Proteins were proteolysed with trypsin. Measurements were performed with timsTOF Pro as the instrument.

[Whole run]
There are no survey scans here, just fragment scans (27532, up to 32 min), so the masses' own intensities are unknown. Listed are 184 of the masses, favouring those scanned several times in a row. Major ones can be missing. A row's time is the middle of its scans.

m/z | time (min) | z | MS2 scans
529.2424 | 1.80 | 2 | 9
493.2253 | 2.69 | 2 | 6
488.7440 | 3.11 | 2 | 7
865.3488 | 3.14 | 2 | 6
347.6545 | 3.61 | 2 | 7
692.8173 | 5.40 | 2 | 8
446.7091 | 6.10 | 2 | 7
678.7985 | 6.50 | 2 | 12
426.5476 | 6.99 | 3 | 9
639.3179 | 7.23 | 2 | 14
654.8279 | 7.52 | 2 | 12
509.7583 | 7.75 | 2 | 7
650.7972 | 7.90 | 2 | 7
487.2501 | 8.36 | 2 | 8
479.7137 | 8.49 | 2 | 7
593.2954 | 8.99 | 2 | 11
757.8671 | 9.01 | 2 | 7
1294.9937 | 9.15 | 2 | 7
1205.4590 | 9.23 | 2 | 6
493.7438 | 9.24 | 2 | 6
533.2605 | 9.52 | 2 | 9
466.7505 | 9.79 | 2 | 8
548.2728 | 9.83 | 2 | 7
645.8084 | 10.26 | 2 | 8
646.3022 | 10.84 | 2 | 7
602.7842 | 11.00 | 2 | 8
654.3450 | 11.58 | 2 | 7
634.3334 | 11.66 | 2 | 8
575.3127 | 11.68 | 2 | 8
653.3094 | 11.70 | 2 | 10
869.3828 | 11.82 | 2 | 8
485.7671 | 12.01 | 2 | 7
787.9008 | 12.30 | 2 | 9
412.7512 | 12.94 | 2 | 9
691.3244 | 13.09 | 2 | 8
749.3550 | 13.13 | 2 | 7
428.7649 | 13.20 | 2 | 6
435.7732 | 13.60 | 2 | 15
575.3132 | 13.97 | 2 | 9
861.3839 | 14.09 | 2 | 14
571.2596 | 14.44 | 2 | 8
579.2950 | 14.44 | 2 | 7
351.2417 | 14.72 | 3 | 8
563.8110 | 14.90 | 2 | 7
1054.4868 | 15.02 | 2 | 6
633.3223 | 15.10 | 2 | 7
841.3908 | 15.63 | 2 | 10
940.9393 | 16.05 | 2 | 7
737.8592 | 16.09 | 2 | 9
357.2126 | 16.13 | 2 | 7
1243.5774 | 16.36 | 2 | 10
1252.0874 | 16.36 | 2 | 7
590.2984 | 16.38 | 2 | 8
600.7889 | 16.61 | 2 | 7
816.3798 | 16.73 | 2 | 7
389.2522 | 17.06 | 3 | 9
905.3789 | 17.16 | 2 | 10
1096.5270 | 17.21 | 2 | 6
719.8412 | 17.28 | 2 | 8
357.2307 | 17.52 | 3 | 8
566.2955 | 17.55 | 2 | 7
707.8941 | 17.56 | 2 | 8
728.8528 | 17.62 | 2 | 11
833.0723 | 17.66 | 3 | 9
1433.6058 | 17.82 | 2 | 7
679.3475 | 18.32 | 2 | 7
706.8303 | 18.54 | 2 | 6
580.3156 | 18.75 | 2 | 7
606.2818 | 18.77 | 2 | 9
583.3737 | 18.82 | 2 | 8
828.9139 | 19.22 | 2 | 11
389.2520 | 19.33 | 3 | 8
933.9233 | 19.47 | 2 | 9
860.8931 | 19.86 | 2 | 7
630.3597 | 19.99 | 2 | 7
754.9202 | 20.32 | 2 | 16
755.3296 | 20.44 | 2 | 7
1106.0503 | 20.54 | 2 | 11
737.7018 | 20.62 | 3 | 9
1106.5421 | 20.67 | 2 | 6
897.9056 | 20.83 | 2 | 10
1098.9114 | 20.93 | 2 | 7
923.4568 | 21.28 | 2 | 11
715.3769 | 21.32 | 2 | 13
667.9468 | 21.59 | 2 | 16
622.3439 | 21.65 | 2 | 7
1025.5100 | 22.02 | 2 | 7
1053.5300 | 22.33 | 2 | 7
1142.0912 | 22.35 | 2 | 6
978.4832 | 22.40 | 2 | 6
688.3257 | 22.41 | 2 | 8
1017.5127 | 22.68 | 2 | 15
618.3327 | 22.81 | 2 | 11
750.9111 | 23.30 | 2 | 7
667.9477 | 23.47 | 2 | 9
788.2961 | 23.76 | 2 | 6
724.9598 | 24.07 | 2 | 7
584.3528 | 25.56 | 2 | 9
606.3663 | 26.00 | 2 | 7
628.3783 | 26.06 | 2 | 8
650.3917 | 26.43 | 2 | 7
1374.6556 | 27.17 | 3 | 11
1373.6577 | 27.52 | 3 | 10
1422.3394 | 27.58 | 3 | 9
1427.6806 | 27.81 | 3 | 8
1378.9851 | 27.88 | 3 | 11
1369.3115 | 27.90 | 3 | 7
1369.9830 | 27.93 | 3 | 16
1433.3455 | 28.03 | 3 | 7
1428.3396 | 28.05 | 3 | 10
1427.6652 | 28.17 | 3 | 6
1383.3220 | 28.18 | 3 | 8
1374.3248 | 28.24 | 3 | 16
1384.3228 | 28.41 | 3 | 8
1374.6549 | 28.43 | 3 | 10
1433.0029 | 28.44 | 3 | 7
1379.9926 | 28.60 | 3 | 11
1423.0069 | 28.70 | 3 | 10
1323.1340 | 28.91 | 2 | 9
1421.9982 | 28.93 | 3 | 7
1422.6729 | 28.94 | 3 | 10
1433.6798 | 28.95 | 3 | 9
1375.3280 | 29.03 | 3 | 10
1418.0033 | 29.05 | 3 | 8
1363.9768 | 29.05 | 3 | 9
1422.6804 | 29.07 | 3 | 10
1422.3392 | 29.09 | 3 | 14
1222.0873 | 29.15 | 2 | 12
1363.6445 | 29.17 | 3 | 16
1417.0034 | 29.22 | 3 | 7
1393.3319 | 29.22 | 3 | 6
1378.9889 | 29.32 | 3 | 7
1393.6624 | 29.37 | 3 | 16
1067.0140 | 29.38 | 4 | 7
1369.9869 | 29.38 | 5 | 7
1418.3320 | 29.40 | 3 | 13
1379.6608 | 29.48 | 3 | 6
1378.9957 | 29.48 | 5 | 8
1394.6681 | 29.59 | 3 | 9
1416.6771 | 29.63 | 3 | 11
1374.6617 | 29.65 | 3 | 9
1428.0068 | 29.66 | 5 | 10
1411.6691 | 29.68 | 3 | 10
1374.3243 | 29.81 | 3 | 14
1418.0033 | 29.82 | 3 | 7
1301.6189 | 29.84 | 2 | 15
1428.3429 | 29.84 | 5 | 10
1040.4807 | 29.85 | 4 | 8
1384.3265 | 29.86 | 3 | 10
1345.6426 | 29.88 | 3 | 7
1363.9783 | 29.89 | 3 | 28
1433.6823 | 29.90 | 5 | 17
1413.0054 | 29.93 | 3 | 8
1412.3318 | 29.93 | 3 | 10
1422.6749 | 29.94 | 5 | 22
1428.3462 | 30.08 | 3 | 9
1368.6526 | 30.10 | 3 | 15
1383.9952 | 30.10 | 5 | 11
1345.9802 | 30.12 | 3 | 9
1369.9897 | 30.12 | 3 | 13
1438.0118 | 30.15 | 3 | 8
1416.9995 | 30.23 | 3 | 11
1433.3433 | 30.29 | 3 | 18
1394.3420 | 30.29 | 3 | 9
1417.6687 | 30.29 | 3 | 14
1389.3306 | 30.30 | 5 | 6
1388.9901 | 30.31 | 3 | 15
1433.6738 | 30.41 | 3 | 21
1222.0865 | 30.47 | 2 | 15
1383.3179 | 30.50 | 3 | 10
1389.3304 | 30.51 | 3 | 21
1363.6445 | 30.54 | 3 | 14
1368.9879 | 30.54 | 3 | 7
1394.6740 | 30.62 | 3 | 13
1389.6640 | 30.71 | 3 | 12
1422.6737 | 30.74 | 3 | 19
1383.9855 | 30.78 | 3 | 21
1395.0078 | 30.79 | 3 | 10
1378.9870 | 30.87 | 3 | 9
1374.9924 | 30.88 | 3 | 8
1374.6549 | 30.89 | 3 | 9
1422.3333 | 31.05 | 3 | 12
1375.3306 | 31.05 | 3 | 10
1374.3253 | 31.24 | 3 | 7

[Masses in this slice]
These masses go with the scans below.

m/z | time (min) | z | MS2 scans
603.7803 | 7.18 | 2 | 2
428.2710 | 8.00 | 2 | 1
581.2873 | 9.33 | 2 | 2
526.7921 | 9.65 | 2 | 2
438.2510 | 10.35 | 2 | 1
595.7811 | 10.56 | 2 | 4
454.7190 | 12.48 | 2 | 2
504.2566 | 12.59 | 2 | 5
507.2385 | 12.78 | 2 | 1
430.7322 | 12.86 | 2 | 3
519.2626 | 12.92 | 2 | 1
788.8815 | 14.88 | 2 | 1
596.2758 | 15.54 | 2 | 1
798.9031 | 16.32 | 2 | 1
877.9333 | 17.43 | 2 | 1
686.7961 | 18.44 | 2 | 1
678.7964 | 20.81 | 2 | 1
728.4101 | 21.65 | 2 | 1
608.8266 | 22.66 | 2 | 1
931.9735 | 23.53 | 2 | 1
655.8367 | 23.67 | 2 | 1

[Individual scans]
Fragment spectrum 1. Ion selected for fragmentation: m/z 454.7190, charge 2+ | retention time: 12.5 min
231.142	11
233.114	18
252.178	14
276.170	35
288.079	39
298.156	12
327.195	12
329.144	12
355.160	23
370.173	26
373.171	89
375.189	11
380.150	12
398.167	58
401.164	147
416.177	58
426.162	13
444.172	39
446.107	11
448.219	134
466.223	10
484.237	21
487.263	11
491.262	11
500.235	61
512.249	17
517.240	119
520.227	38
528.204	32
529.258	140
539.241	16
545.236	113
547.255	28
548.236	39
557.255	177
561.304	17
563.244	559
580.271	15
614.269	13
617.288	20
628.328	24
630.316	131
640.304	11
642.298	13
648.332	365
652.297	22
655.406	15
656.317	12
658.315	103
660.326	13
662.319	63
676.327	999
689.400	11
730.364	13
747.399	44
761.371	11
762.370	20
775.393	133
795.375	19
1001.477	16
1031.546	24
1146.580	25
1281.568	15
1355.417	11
Peak assignments: b6 (676.327) | b5 (563.244) | a6 (648.332) | int(GDDI) (401.164) | b4 (448.219) | b7 (775.393) | b5-H2O (545.236) | b6-H2O (658.315) | int(KGDD) (416.177) | a7 (747.399) | b2 (276.170) | y2 (233.114) | y7 (761.371)
Peptide: FKGDDIVD
Conf.: firm
Close rivals: nothing close

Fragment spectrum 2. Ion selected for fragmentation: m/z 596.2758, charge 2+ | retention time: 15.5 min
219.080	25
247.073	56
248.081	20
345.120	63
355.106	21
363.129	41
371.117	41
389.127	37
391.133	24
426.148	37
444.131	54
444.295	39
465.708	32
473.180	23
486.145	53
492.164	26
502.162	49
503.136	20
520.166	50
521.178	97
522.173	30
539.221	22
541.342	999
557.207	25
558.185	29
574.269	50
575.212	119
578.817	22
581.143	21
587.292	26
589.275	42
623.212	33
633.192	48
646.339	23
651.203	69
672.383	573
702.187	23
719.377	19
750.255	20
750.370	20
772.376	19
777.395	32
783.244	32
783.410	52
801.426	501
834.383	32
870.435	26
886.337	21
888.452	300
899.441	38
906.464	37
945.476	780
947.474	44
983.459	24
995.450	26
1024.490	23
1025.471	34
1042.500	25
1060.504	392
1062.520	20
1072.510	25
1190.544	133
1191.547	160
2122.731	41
Peak assignments: y5 (541.342) | y9 (945.476) | y6 (672.383) | y7 (801.426) | y10 (1060.504) | y8 (888.452) | parent (1191.547) | b6 (651.203) | b2 (247.073) | y7-H2O (783.410) | b5 (520.166) | b5-H2O (502.162) | b6-H2O (633.192) | a4 (363.129) | y4 (444.295) | int(DGSE) (389.127) | a6 (623.212) | y8-H2O (870.435) | y10-H2O (1042.500) | a2 (219.080) | b4 (391.133) | b9-H2O (886.337)
Peptide: MDGSEMPGVIR
Conf.: firm
Close rivals: nothing close

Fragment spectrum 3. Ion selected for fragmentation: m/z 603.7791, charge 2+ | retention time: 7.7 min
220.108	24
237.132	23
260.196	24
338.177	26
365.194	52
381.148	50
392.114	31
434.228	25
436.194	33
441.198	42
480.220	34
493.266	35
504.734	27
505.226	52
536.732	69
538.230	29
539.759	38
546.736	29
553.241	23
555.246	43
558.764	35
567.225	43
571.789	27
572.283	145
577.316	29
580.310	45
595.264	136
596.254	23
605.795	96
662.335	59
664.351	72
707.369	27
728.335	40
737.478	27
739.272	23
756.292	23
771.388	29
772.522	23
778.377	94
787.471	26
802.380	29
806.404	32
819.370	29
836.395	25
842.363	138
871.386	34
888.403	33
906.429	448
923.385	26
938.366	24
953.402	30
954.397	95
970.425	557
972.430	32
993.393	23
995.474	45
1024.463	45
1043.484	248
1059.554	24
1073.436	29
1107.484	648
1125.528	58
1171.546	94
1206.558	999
Peak assignments: parent (1206.558) | y8 (1107.484) | y7 (970.425) | y7-CH4SO (906.429) | y8-CH4SO (1043.484) | y6 (842.363) | parent-NH3 2+ (595.264) | b3 (365.194) | int(HQD) (381.148) | y4 (580.310) | b4 (480.220) | y7-NH3 (953.402) | y2 (338.177) | b2 (237.132) | b6-NH3 (739.272) | b6 (756.292)
Peptide: VHQDM(+15.99)ELYR
Conf.: firm
Close rivals: nothing close

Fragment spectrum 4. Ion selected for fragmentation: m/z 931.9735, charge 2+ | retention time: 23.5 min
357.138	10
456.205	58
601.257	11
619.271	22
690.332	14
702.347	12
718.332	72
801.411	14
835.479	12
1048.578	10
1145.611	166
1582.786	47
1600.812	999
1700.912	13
Peak assignments: y15 (1600.812) | y10 (1145.611) | b7 (718.332) | int(PSGDV) (456.205) | y15-H2O (1582.786) | b6 (619.271) | b6-H2O (601.257) | y9 (1048.578) | int(PSGD) (357.138)
Peptide: YVPSGDVPDVVQEAFIK
Conf.: good
Close rivals: nothing close

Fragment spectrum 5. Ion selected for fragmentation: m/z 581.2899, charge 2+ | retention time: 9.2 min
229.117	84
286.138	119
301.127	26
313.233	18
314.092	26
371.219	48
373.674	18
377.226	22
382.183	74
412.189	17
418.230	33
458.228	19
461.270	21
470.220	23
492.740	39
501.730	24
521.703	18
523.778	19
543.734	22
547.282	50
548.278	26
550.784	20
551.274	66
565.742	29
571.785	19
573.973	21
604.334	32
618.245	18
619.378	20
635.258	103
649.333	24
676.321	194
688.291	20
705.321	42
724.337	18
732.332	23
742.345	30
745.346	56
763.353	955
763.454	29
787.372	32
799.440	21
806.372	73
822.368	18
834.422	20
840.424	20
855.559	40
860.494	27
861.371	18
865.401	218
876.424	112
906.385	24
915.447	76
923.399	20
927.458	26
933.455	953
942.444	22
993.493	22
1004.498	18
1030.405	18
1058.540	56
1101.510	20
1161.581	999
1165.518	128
Peak assignments: y6 (763.353) | y8 (933.455) | y5 (676.321) | b3 (286.138) | y7 (876.424) | b2 (229.117) | y8-H2O (915.447) | y6 2+ (382.183) | y6-H2O (745.346) | y4 (547.282) | y9 2+ (523.778) | y8-H2O 2+ (458.228) | y6-NH3 2+ (373.674)
Peptide: DIGISEEDRK
Conf.: firm
Close rivals: nothing close

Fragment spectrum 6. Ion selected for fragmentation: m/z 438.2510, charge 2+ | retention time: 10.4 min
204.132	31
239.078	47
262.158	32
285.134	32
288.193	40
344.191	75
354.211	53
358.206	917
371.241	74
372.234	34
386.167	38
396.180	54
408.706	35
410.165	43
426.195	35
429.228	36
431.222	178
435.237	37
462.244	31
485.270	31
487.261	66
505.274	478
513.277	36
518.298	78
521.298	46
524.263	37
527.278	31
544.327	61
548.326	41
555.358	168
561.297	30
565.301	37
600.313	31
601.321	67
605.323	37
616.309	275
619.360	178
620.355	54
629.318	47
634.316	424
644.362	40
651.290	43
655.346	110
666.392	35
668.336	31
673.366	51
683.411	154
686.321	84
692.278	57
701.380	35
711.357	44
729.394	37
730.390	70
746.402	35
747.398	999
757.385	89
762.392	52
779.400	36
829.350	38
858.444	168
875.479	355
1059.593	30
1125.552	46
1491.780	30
Peak assignments: y7 (747.398) | y4 (358.206) | y5 (505.274) | y6 (634.316) | y6-H2O (616.309) | b6-NH3 (655.346) | b4 (518.298) | b7 (729.394) | y2 (204.132)
Peptide: KLEFPGGK
Conf.: firm
Close rivals: nothing close

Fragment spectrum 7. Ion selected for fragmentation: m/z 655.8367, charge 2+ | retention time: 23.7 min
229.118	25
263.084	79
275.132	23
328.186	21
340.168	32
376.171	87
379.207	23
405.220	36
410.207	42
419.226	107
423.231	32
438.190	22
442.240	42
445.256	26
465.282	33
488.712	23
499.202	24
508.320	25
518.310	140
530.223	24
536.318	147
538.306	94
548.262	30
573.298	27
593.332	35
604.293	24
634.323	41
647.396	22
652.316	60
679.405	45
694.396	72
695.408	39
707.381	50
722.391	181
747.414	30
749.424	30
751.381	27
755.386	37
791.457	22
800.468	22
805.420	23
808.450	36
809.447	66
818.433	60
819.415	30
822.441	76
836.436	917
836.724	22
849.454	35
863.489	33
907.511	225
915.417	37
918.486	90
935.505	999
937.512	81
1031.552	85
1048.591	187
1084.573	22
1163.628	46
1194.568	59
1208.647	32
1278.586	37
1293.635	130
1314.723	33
Peak assignments: b8 (935.505) | b7 (836.436) | a8 (907.511) | b9 (1048.591) | b6 (722.391) | b5 (536.318) | b5-H2O (518.310) | b8-NH3 (918.486) | y3 (376.171) | b9-NH3 (1031.552) | y2 (263.084) | a6 (694.396) | b7-H2O (818.433) | b10 (1163.628) | b7-NH3 2+ (410.207) | b4-H2O (405.220) | int(IHTL) (465.282) | b4 (423.231) | b7-NH3 (819.415) | b10-H2O 2+ (573.298) | a5 (508.320) | int(LD) (229.118) | int(VLD) (328.186)
Peptide: AIHTLWNVLDE
Conf.: firm
Close rivals: nothing close

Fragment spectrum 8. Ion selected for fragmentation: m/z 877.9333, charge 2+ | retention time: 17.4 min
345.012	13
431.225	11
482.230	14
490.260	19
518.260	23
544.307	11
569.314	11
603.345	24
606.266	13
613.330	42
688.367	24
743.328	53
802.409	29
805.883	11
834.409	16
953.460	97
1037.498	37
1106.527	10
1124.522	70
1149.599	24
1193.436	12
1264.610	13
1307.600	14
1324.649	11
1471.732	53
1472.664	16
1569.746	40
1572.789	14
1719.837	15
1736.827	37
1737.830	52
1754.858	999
Peak assignments: parent (1754.858) | y8 (953.460) | y10 (1124.522) | y6 (743.328) | y13 (1471.732) | b6-H2O (613.330) | b8 (802.409) | b11 (1149.599) | b7 (688.367) | b5 (518.260) | a5 (490.260) | y15 2+ (834.409) | y12-NH3 (1307.600) | b12 (1264.610) | y5 (606.266) | y12 (1324.649) | b4 (431.225) | int(PVFSL) (544.307) | y10-H2O (1106.527)
Peptide: SPVFSLGNPIHDSEQK
Conf.: firm
Close rivals: nothing close

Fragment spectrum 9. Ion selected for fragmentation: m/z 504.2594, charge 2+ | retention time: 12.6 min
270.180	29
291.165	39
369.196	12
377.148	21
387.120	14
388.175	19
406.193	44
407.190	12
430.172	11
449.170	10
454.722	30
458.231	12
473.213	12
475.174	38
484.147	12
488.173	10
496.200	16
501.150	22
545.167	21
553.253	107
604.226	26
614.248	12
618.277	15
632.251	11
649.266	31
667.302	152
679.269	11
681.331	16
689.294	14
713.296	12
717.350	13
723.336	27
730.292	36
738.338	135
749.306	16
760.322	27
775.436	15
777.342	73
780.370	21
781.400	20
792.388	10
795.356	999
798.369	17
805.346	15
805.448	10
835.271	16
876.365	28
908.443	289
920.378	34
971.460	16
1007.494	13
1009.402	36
Peak assignments: y8 (795.356) | y9 (908.443) | y6 (667.302) | y7 (738.338) | y5 (553.253) | y8-H2O (777.342) | y4 (406.193) | y3 (291.165) | y9 2+ (454.722) | b3 (270.180) | y4-H2O (388.175) | b7 (717.350)
Peptide: VLGANFDGSK
Conf.: firm
Close rivals: nothing close

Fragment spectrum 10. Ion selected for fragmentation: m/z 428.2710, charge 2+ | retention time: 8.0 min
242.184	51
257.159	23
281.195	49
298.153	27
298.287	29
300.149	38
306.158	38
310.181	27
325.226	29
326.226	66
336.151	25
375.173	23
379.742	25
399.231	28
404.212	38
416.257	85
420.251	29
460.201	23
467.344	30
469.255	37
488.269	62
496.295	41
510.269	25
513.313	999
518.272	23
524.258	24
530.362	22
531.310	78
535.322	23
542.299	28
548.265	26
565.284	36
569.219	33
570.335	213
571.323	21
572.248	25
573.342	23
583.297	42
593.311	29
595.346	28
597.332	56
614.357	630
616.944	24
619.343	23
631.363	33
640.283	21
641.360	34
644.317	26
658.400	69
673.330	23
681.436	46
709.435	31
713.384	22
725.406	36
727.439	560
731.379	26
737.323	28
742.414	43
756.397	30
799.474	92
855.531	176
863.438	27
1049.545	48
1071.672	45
Peak assignments: y5 (513.313) | y6 (614.357) | y7 (727.439) | parent (855.531) | y4 (416.257) | y6-NH3 (597.332) | b2 (242.184) | y7-H2O (709.435) | y4-NH3 (399.231) | y5 2+ (257.159)
Peptide: KLTPIGAR
Conf.: firm
Close rivals: nothing close

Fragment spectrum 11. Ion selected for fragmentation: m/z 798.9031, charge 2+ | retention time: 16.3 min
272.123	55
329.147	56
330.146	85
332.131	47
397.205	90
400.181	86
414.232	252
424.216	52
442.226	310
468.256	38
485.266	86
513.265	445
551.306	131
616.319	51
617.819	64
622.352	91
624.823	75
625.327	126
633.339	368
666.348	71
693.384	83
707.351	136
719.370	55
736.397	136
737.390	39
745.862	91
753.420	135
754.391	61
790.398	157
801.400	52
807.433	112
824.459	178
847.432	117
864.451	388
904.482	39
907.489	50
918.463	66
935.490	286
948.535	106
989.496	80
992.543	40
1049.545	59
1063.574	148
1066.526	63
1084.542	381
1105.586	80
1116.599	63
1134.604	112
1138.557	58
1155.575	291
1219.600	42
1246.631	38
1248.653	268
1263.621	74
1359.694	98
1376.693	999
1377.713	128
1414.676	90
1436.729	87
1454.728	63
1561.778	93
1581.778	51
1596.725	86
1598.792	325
Peak assignments: b14 (1376.693) | b6 (513.265) | y10 (1084.542) | b5 (442.226) | y11 (1155.575) | b13 (1248.653) | a5 (414.232) | parent-NH3 2+ (790.398) | b11 (1063.574) | b12 (1134.604) | b10 (948.535) | b14-NH3 (1359.694) | int(PKPLDA) (622.352) | b15-NH3 2+ (745.862) | int(PLDA) (397.205) | y14-H2O (1436.729) | a6 (485.266) | b13 2+ (624.823) | b12-H2O (1116.599) | y10-H2O (1066.526) | y14 (1454.728) | b15 2+ (754.391) | y11-NH3 (1138.557) | b4 (329.147) | b3 (272.123) | b5-H2O (424.216) | b13-NH3 2+ (616.319) | y3-NH3 (332.131)
Peptide: AAEGIAPKPLDANQMA
Conf.: firm
Close rivals: nothing close

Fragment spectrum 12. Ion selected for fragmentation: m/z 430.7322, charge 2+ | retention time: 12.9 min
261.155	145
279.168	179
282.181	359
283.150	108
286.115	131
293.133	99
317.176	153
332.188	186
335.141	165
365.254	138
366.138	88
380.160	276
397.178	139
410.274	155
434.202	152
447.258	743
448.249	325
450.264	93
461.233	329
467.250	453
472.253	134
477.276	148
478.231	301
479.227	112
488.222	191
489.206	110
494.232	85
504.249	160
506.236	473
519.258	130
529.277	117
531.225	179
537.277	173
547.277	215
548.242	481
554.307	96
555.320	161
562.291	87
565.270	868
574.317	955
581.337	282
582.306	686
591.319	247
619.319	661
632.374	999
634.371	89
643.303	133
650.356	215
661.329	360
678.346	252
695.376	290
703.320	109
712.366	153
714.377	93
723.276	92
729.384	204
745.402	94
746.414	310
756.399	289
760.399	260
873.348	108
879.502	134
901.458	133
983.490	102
Peak assignments: y6 (632.374) | b6-NH3 (565.270) | y4 (447.258) | b6 (582.306) | int(PAL) (282.181) | y7 (746.414) | b7 (695.376) | b7-NH3 (678.346) | y7-NH3 (729.384) | y2 (279.168) | int(KPAL) (410.274) | b4-NH3 (397.178) | b3 (286.115) | b5-NH3 (494.232)
Peptide: NNGKPALF
Conf.: firm
Close rivals: nothing close

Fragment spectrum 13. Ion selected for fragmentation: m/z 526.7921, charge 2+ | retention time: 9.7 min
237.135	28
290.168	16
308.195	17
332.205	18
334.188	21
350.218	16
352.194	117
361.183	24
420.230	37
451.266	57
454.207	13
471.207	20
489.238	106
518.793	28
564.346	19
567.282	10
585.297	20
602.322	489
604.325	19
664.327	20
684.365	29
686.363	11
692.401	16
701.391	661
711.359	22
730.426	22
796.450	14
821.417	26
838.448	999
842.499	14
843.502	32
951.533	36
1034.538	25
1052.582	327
Peak assignments: y7 (838.448) | y6 (701.391) | y5 (602.322) | parent (1052.582) | b3 (352.194) | y4 (489.238) | b4 (451.266) | y8 (951.533) | y6-NH3 (684.365) | int(HV) (237.135) | y7-NH3 (821.417) | y3 (361.183) | b3-H2O (334.188) | y5-NH3 (585.297) | b5 (564.346) | b6 (692.401) | int(IHV) (350.218)
Peptide: TIHVLQGER
Conf.: firm
Close rivals: nothing close

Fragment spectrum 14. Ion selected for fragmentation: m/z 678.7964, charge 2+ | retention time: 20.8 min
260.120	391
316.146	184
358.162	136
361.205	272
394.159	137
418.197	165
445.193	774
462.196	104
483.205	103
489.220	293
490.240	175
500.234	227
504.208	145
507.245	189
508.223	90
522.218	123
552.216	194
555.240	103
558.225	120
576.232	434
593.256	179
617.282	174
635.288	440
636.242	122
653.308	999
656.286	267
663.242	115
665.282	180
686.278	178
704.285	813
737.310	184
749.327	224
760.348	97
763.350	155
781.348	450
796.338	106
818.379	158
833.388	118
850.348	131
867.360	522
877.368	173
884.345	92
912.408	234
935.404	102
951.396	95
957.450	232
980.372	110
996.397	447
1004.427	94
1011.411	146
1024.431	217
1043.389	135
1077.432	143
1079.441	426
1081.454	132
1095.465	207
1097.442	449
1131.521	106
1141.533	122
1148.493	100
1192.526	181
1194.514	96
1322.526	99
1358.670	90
Peak assignments: y5 (653.308) | b6 (704.285) | b4 (445.193) | b7 (867.360) | b9 (1097.442) | b8 (996.397) | b5 (576.232) | b9-H2O (1079.441) | y3 (361.205) | y7 (912.408) | y8-NH3 (1024.431) | int(YETL) (507.245) | b3 (316.146) | b10-H2O (1192.526) | b6-H2O (686.278) | y6-H2O (763.350) | int(YET) (394.159) | int(DLE) (358.162) | int(QYET) (522.218) | b5-H2O (558.225)
Peptide: SDLEMQYETLQ
Conf.: firm
Close rivals: nothing close

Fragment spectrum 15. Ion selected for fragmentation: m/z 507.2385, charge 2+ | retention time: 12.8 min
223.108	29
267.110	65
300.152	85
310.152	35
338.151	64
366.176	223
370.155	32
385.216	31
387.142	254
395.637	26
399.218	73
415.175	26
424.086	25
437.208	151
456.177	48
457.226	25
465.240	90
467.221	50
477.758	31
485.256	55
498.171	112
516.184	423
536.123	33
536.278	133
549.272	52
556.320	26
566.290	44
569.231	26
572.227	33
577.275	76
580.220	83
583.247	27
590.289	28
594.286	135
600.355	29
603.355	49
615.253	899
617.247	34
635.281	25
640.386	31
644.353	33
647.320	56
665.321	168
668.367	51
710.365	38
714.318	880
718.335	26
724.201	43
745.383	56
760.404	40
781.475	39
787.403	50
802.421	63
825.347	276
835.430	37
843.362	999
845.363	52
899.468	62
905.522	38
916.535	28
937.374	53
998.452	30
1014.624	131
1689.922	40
Peak assignments: y7 (843.362) | y5 (615.253) | y6 (714.318) | y4 (516.184) | y7-H2O (825.347) | y3 (387.142) | int(VEH) (366.176) | int(VEHA) (437.208) | y4-H2O (498.171) | int(VVEH) (465.240) | b3 (300.152) | b4 (399.218) | b8 (835.430) | int(EVVE) (457.226)
Peptide: GLEVVEHAC(+57.02)
Conf.: firm
Close rivals: nothing close

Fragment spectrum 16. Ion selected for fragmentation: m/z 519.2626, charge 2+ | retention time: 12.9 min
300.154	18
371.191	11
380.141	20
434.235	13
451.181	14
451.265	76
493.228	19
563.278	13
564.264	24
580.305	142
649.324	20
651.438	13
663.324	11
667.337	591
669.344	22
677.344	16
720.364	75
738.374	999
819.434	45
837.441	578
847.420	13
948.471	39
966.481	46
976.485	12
Peak assignments: y6 (738.374) | y5 (667.337) | y7 (837.441) | y4 (580.305) | y3 (451.265) | y6-H2O (720.364) | y8 (966.481) | y7-H2O (819.434) | y8-H2O (948.471) | int(SEY) (380.141) | y5-H2O (649.324) | int(SEYL) (493.228) | b3 (300.154) | int(ASEY) (451.181) | y3-NH3 (434.235) | y4-NH3 (563.278) | b4 (371.191)
Peptide: AEVASEYLR
Conf.: firm
Close rivals: nothing close

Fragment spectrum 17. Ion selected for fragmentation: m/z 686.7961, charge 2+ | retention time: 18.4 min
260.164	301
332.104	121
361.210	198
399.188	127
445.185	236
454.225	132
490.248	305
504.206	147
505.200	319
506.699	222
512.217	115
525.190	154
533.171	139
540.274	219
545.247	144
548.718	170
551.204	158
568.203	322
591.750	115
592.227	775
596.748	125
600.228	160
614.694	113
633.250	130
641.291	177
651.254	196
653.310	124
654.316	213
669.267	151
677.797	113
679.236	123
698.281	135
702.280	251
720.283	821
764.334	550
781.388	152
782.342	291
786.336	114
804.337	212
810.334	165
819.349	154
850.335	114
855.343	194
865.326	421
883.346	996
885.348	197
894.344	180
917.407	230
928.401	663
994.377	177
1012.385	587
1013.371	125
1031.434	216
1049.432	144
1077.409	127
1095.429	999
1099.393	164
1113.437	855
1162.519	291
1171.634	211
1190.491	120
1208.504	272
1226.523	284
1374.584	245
Against scan 14, this peptide measures about 16.00 Da heavier. Recurring here: that scan's b4, y3 and y5. Shifted by that mass: that scan's b5 to 592.227, b6 to 720.283, b7 to 883.346, b8 to 1012.385, b9 to 1113.437.
Peak assignments: b9-H2O (1095.429) | b7 (883.346) | b9 (1113.437) | b6 (720.283) | b5 (592.227) | y7 (928.401) | b8 (1012.385) | y6-NH3 (764.334) | b7-H2O (865.326) | int(EM(+15.99)QY) (568.203) | y4 (490.248) | y2 (260.164) | b10-CH4SO (1162.519) | b10 (1226.523) | b10-H2O (1208.504) | b6-H2O (702.280) | b4 (445.185) | y3 (361.210) | b8-H2O (994.377) | b7-CH4SO (819.349) | b9-CH4SO (1049.432) | y5 (653.310) | parent-H2O 2+ (677.797)
Peptide: SDLEM(+15.99)QYETLQ
Conf.: firm
Close rivals: nothing close

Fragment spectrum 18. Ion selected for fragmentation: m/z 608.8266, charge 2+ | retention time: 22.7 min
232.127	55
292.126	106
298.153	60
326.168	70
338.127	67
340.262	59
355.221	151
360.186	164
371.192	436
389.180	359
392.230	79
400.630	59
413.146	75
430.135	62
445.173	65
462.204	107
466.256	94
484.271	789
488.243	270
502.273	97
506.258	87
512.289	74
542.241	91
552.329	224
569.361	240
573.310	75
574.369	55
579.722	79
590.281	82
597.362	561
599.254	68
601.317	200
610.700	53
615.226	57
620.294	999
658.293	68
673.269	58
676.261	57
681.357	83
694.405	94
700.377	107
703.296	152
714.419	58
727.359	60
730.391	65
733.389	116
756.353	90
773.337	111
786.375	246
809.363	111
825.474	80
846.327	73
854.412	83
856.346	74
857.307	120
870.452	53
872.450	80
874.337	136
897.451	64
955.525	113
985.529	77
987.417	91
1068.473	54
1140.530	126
Peak assignments: y5 (620.294) | b4 (484.271) | b5 (597.362) | b3 (371.192) | int(PYQ) (389.180) | a5 (569.361) | y3 (360.186) | y6 (733.389) | b4-H2O (466.256) | b6 (694.405) | b8 (985.529) | y2 (232.127)
Peptide: IEQLLPYQVN
Conf.: firm
Close rivals: nothing close

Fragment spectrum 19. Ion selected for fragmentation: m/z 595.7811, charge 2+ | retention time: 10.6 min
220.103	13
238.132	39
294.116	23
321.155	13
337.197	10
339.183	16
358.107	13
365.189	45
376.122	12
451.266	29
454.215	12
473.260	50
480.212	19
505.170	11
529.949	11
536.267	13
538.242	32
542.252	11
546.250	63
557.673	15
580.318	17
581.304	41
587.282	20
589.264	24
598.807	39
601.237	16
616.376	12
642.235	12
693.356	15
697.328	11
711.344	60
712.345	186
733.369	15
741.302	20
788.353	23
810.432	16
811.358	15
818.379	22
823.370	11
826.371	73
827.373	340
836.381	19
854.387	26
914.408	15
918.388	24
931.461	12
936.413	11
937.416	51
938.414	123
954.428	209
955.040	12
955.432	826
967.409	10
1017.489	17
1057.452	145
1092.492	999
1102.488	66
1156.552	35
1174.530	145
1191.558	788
Compared with scan 3, the neutral mass is about 16.00 Da lighter. Shared peaks include scan 3's b3, b4 and y4. Moved by the same mass: that scan's y6 to 826.371, y7 to 954.428.
Peak assignments: y7 (954.428) | y6 (826.371) | y8 2+ (546.250) | y5 (711.344) | y7-NH3 (937.416) | b3 (365.189) | y3 (451.266) | parent-NH3 2+ (587.282) | b4 (480.212) | y4 (580.318) | y2-NH3 (321.155) | y7-H2O (936.413) | a3 (337.197)
Peptide: VHQDMELYR
Conf.: good
Close rivals: nothing close

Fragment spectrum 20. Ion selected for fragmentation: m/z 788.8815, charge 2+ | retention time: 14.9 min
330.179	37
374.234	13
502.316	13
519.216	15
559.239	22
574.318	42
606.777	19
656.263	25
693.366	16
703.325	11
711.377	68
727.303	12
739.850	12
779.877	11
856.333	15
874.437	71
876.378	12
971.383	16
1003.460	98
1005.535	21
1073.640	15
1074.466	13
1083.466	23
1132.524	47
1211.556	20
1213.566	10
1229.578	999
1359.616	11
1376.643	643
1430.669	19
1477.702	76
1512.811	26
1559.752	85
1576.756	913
Peak assignments: y10 (1229.578) | parent (1576.756) | y11 (1376.643) | b8 (1003.460) | y12 (1477.702) | y7 (874.437) | y6 (711.377) | y9 (1132.524) | y5 (574.318) | b3-H2O (330.179) | int(PEEYH) (656.263) | y10-H2O (1211.556) | b12 (1430.669) | y10-NH3 2+ (606.777) | y6-H2O (693.366) | y3 (374.234) | int(PEEYHA) (727.303) | b6 (703.325) | y11-NH3 (1359.616) | parent-H2O 2+ (779.877)
Peptide: VTFPEEYHAENLK
Conf.: firm
Close rivals: nothing close

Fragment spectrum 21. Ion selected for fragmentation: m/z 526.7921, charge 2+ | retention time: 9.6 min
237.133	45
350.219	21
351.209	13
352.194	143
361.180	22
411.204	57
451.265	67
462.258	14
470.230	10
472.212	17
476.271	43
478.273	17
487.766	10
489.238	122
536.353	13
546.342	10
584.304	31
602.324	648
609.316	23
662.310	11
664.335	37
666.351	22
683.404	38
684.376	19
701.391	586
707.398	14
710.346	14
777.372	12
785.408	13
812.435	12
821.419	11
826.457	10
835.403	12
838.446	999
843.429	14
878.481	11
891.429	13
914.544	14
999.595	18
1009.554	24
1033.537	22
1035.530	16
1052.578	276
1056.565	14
Same precursor as scan 13 and at about the same time. Shared peaks include scan 13's b3, b4, y3, y4, y5, y6 and y7.
Peak assignments: y7 (838.446) | y5 (602.324) | y6 (701.391) | parent (1052.578) | b3 (352.194) | y4 (489.238) | b4 (451.265) | int(HV) (237.133) | y8 2+ (476.271) | y5-H2O (584.304) | y3 (361.180) | int(IHV) (350.219) | y6-NH3 (684.376) | int(HVLQ) (478.273) | y4-NH3 (472.212) | b8 (878.481) | y7-NH3 (821.419) | b5-H2O (546.342)
Peptide: TIHVLQGER
Conf.: firm
Close rivals: nothing close

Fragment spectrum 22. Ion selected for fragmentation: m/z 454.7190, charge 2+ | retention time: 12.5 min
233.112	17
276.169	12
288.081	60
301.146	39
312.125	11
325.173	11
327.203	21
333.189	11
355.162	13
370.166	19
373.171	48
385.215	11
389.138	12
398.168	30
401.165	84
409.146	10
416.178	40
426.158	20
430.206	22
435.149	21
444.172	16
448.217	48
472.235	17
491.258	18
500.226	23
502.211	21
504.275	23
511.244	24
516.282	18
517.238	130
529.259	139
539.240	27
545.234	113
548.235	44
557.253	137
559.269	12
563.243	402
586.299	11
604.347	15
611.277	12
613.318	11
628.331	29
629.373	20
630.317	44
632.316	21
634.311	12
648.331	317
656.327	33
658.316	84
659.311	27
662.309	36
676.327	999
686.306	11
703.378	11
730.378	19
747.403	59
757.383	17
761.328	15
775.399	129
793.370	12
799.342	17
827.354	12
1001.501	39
Same precursor as scan 1 and at about the same time. Shared peaks include that scan's b2, b4, b5, b6, b7 and y2.
Peak assignments: b6 (676.327) | b5 (563.243) | a6 (648.331) | b7 (775.399) | b5-H2O (545.234) | int(GDDI) (401.165) | b6-H2O (658.316) | int(GDD) (288.081) | a7 (747.403) | b4 (448.217) | int(KGDD) (416.178) | b4-H2O (430.206) | y2 (233.112) | b7-H2O (757.383) | b2 (276.169) | b3 (333.189)
Peptide: FKGDDIVD
Conf.: firm
Close rivals: nothing close

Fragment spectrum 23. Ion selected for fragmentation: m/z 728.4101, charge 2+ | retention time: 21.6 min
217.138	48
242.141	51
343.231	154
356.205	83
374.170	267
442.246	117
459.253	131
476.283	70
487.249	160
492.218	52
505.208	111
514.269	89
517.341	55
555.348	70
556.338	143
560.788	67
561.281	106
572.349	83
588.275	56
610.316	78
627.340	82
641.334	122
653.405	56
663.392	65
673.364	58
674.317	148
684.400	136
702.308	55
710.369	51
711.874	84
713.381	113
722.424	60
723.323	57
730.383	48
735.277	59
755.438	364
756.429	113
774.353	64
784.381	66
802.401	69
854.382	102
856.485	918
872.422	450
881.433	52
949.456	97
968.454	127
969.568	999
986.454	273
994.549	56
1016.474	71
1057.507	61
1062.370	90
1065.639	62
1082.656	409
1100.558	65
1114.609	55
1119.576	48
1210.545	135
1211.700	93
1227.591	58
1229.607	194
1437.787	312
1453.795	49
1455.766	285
Peak assignments: y9 (969.568) | y8 (856.485) | y10 (1082.656) | y7 (755.438) | b3 (374.170) | b4 (487.249) | y3 (343.231) | y5 (556.338) | y6 (684.400) | y11 (1211.700) | y9-H2O 2+ (476.283) | y10-NH3 (1065.639) | a2 (217.138)
Peptide: MLEILTAQNVPVK
Conf.: firm
Close rivals: nothing close

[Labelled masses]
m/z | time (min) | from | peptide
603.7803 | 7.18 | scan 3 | VHQDM(+15.99)ELYR
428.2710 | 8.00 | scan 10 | KLTPIGAR
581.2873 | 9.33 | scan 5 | DIGISEEDRK
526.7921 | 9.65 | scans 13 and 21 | TIHVLQGER
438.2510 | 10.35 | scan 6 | KLEFPGGK
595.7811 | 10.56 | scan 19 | VHQDMELYR
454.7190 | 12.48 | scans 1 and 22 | FKGDDIVD
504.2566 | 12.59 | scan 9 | VLGANFDGSK
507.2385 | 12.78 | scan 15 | GLEVVEHAC(+57.02)
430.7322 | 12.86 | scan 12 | NNGKPALF
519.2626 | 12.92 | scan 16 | AEVASEYLR
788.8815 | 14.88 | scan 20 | VTFPEEYHAENLK
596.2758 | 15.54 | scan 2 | MDGSEMPGVIR
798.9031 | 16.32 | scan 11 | AAEGIAPKPLDANQMA
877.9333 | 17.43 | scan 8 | SPVFSLGNPIHDSEQK
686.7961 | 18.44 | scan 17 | SDLEM(+15.99)QYETLQ
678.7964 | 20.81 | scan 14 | SDLEMQYETLQ
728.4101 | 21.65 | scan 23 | MLEILTAQNVPVK
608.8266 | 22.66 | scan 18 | IEQLLPYQVN
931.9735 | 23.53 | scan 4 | YVPSGDVPDVVQEAFIK
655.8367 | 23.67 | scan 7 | AIHTLWNVLDE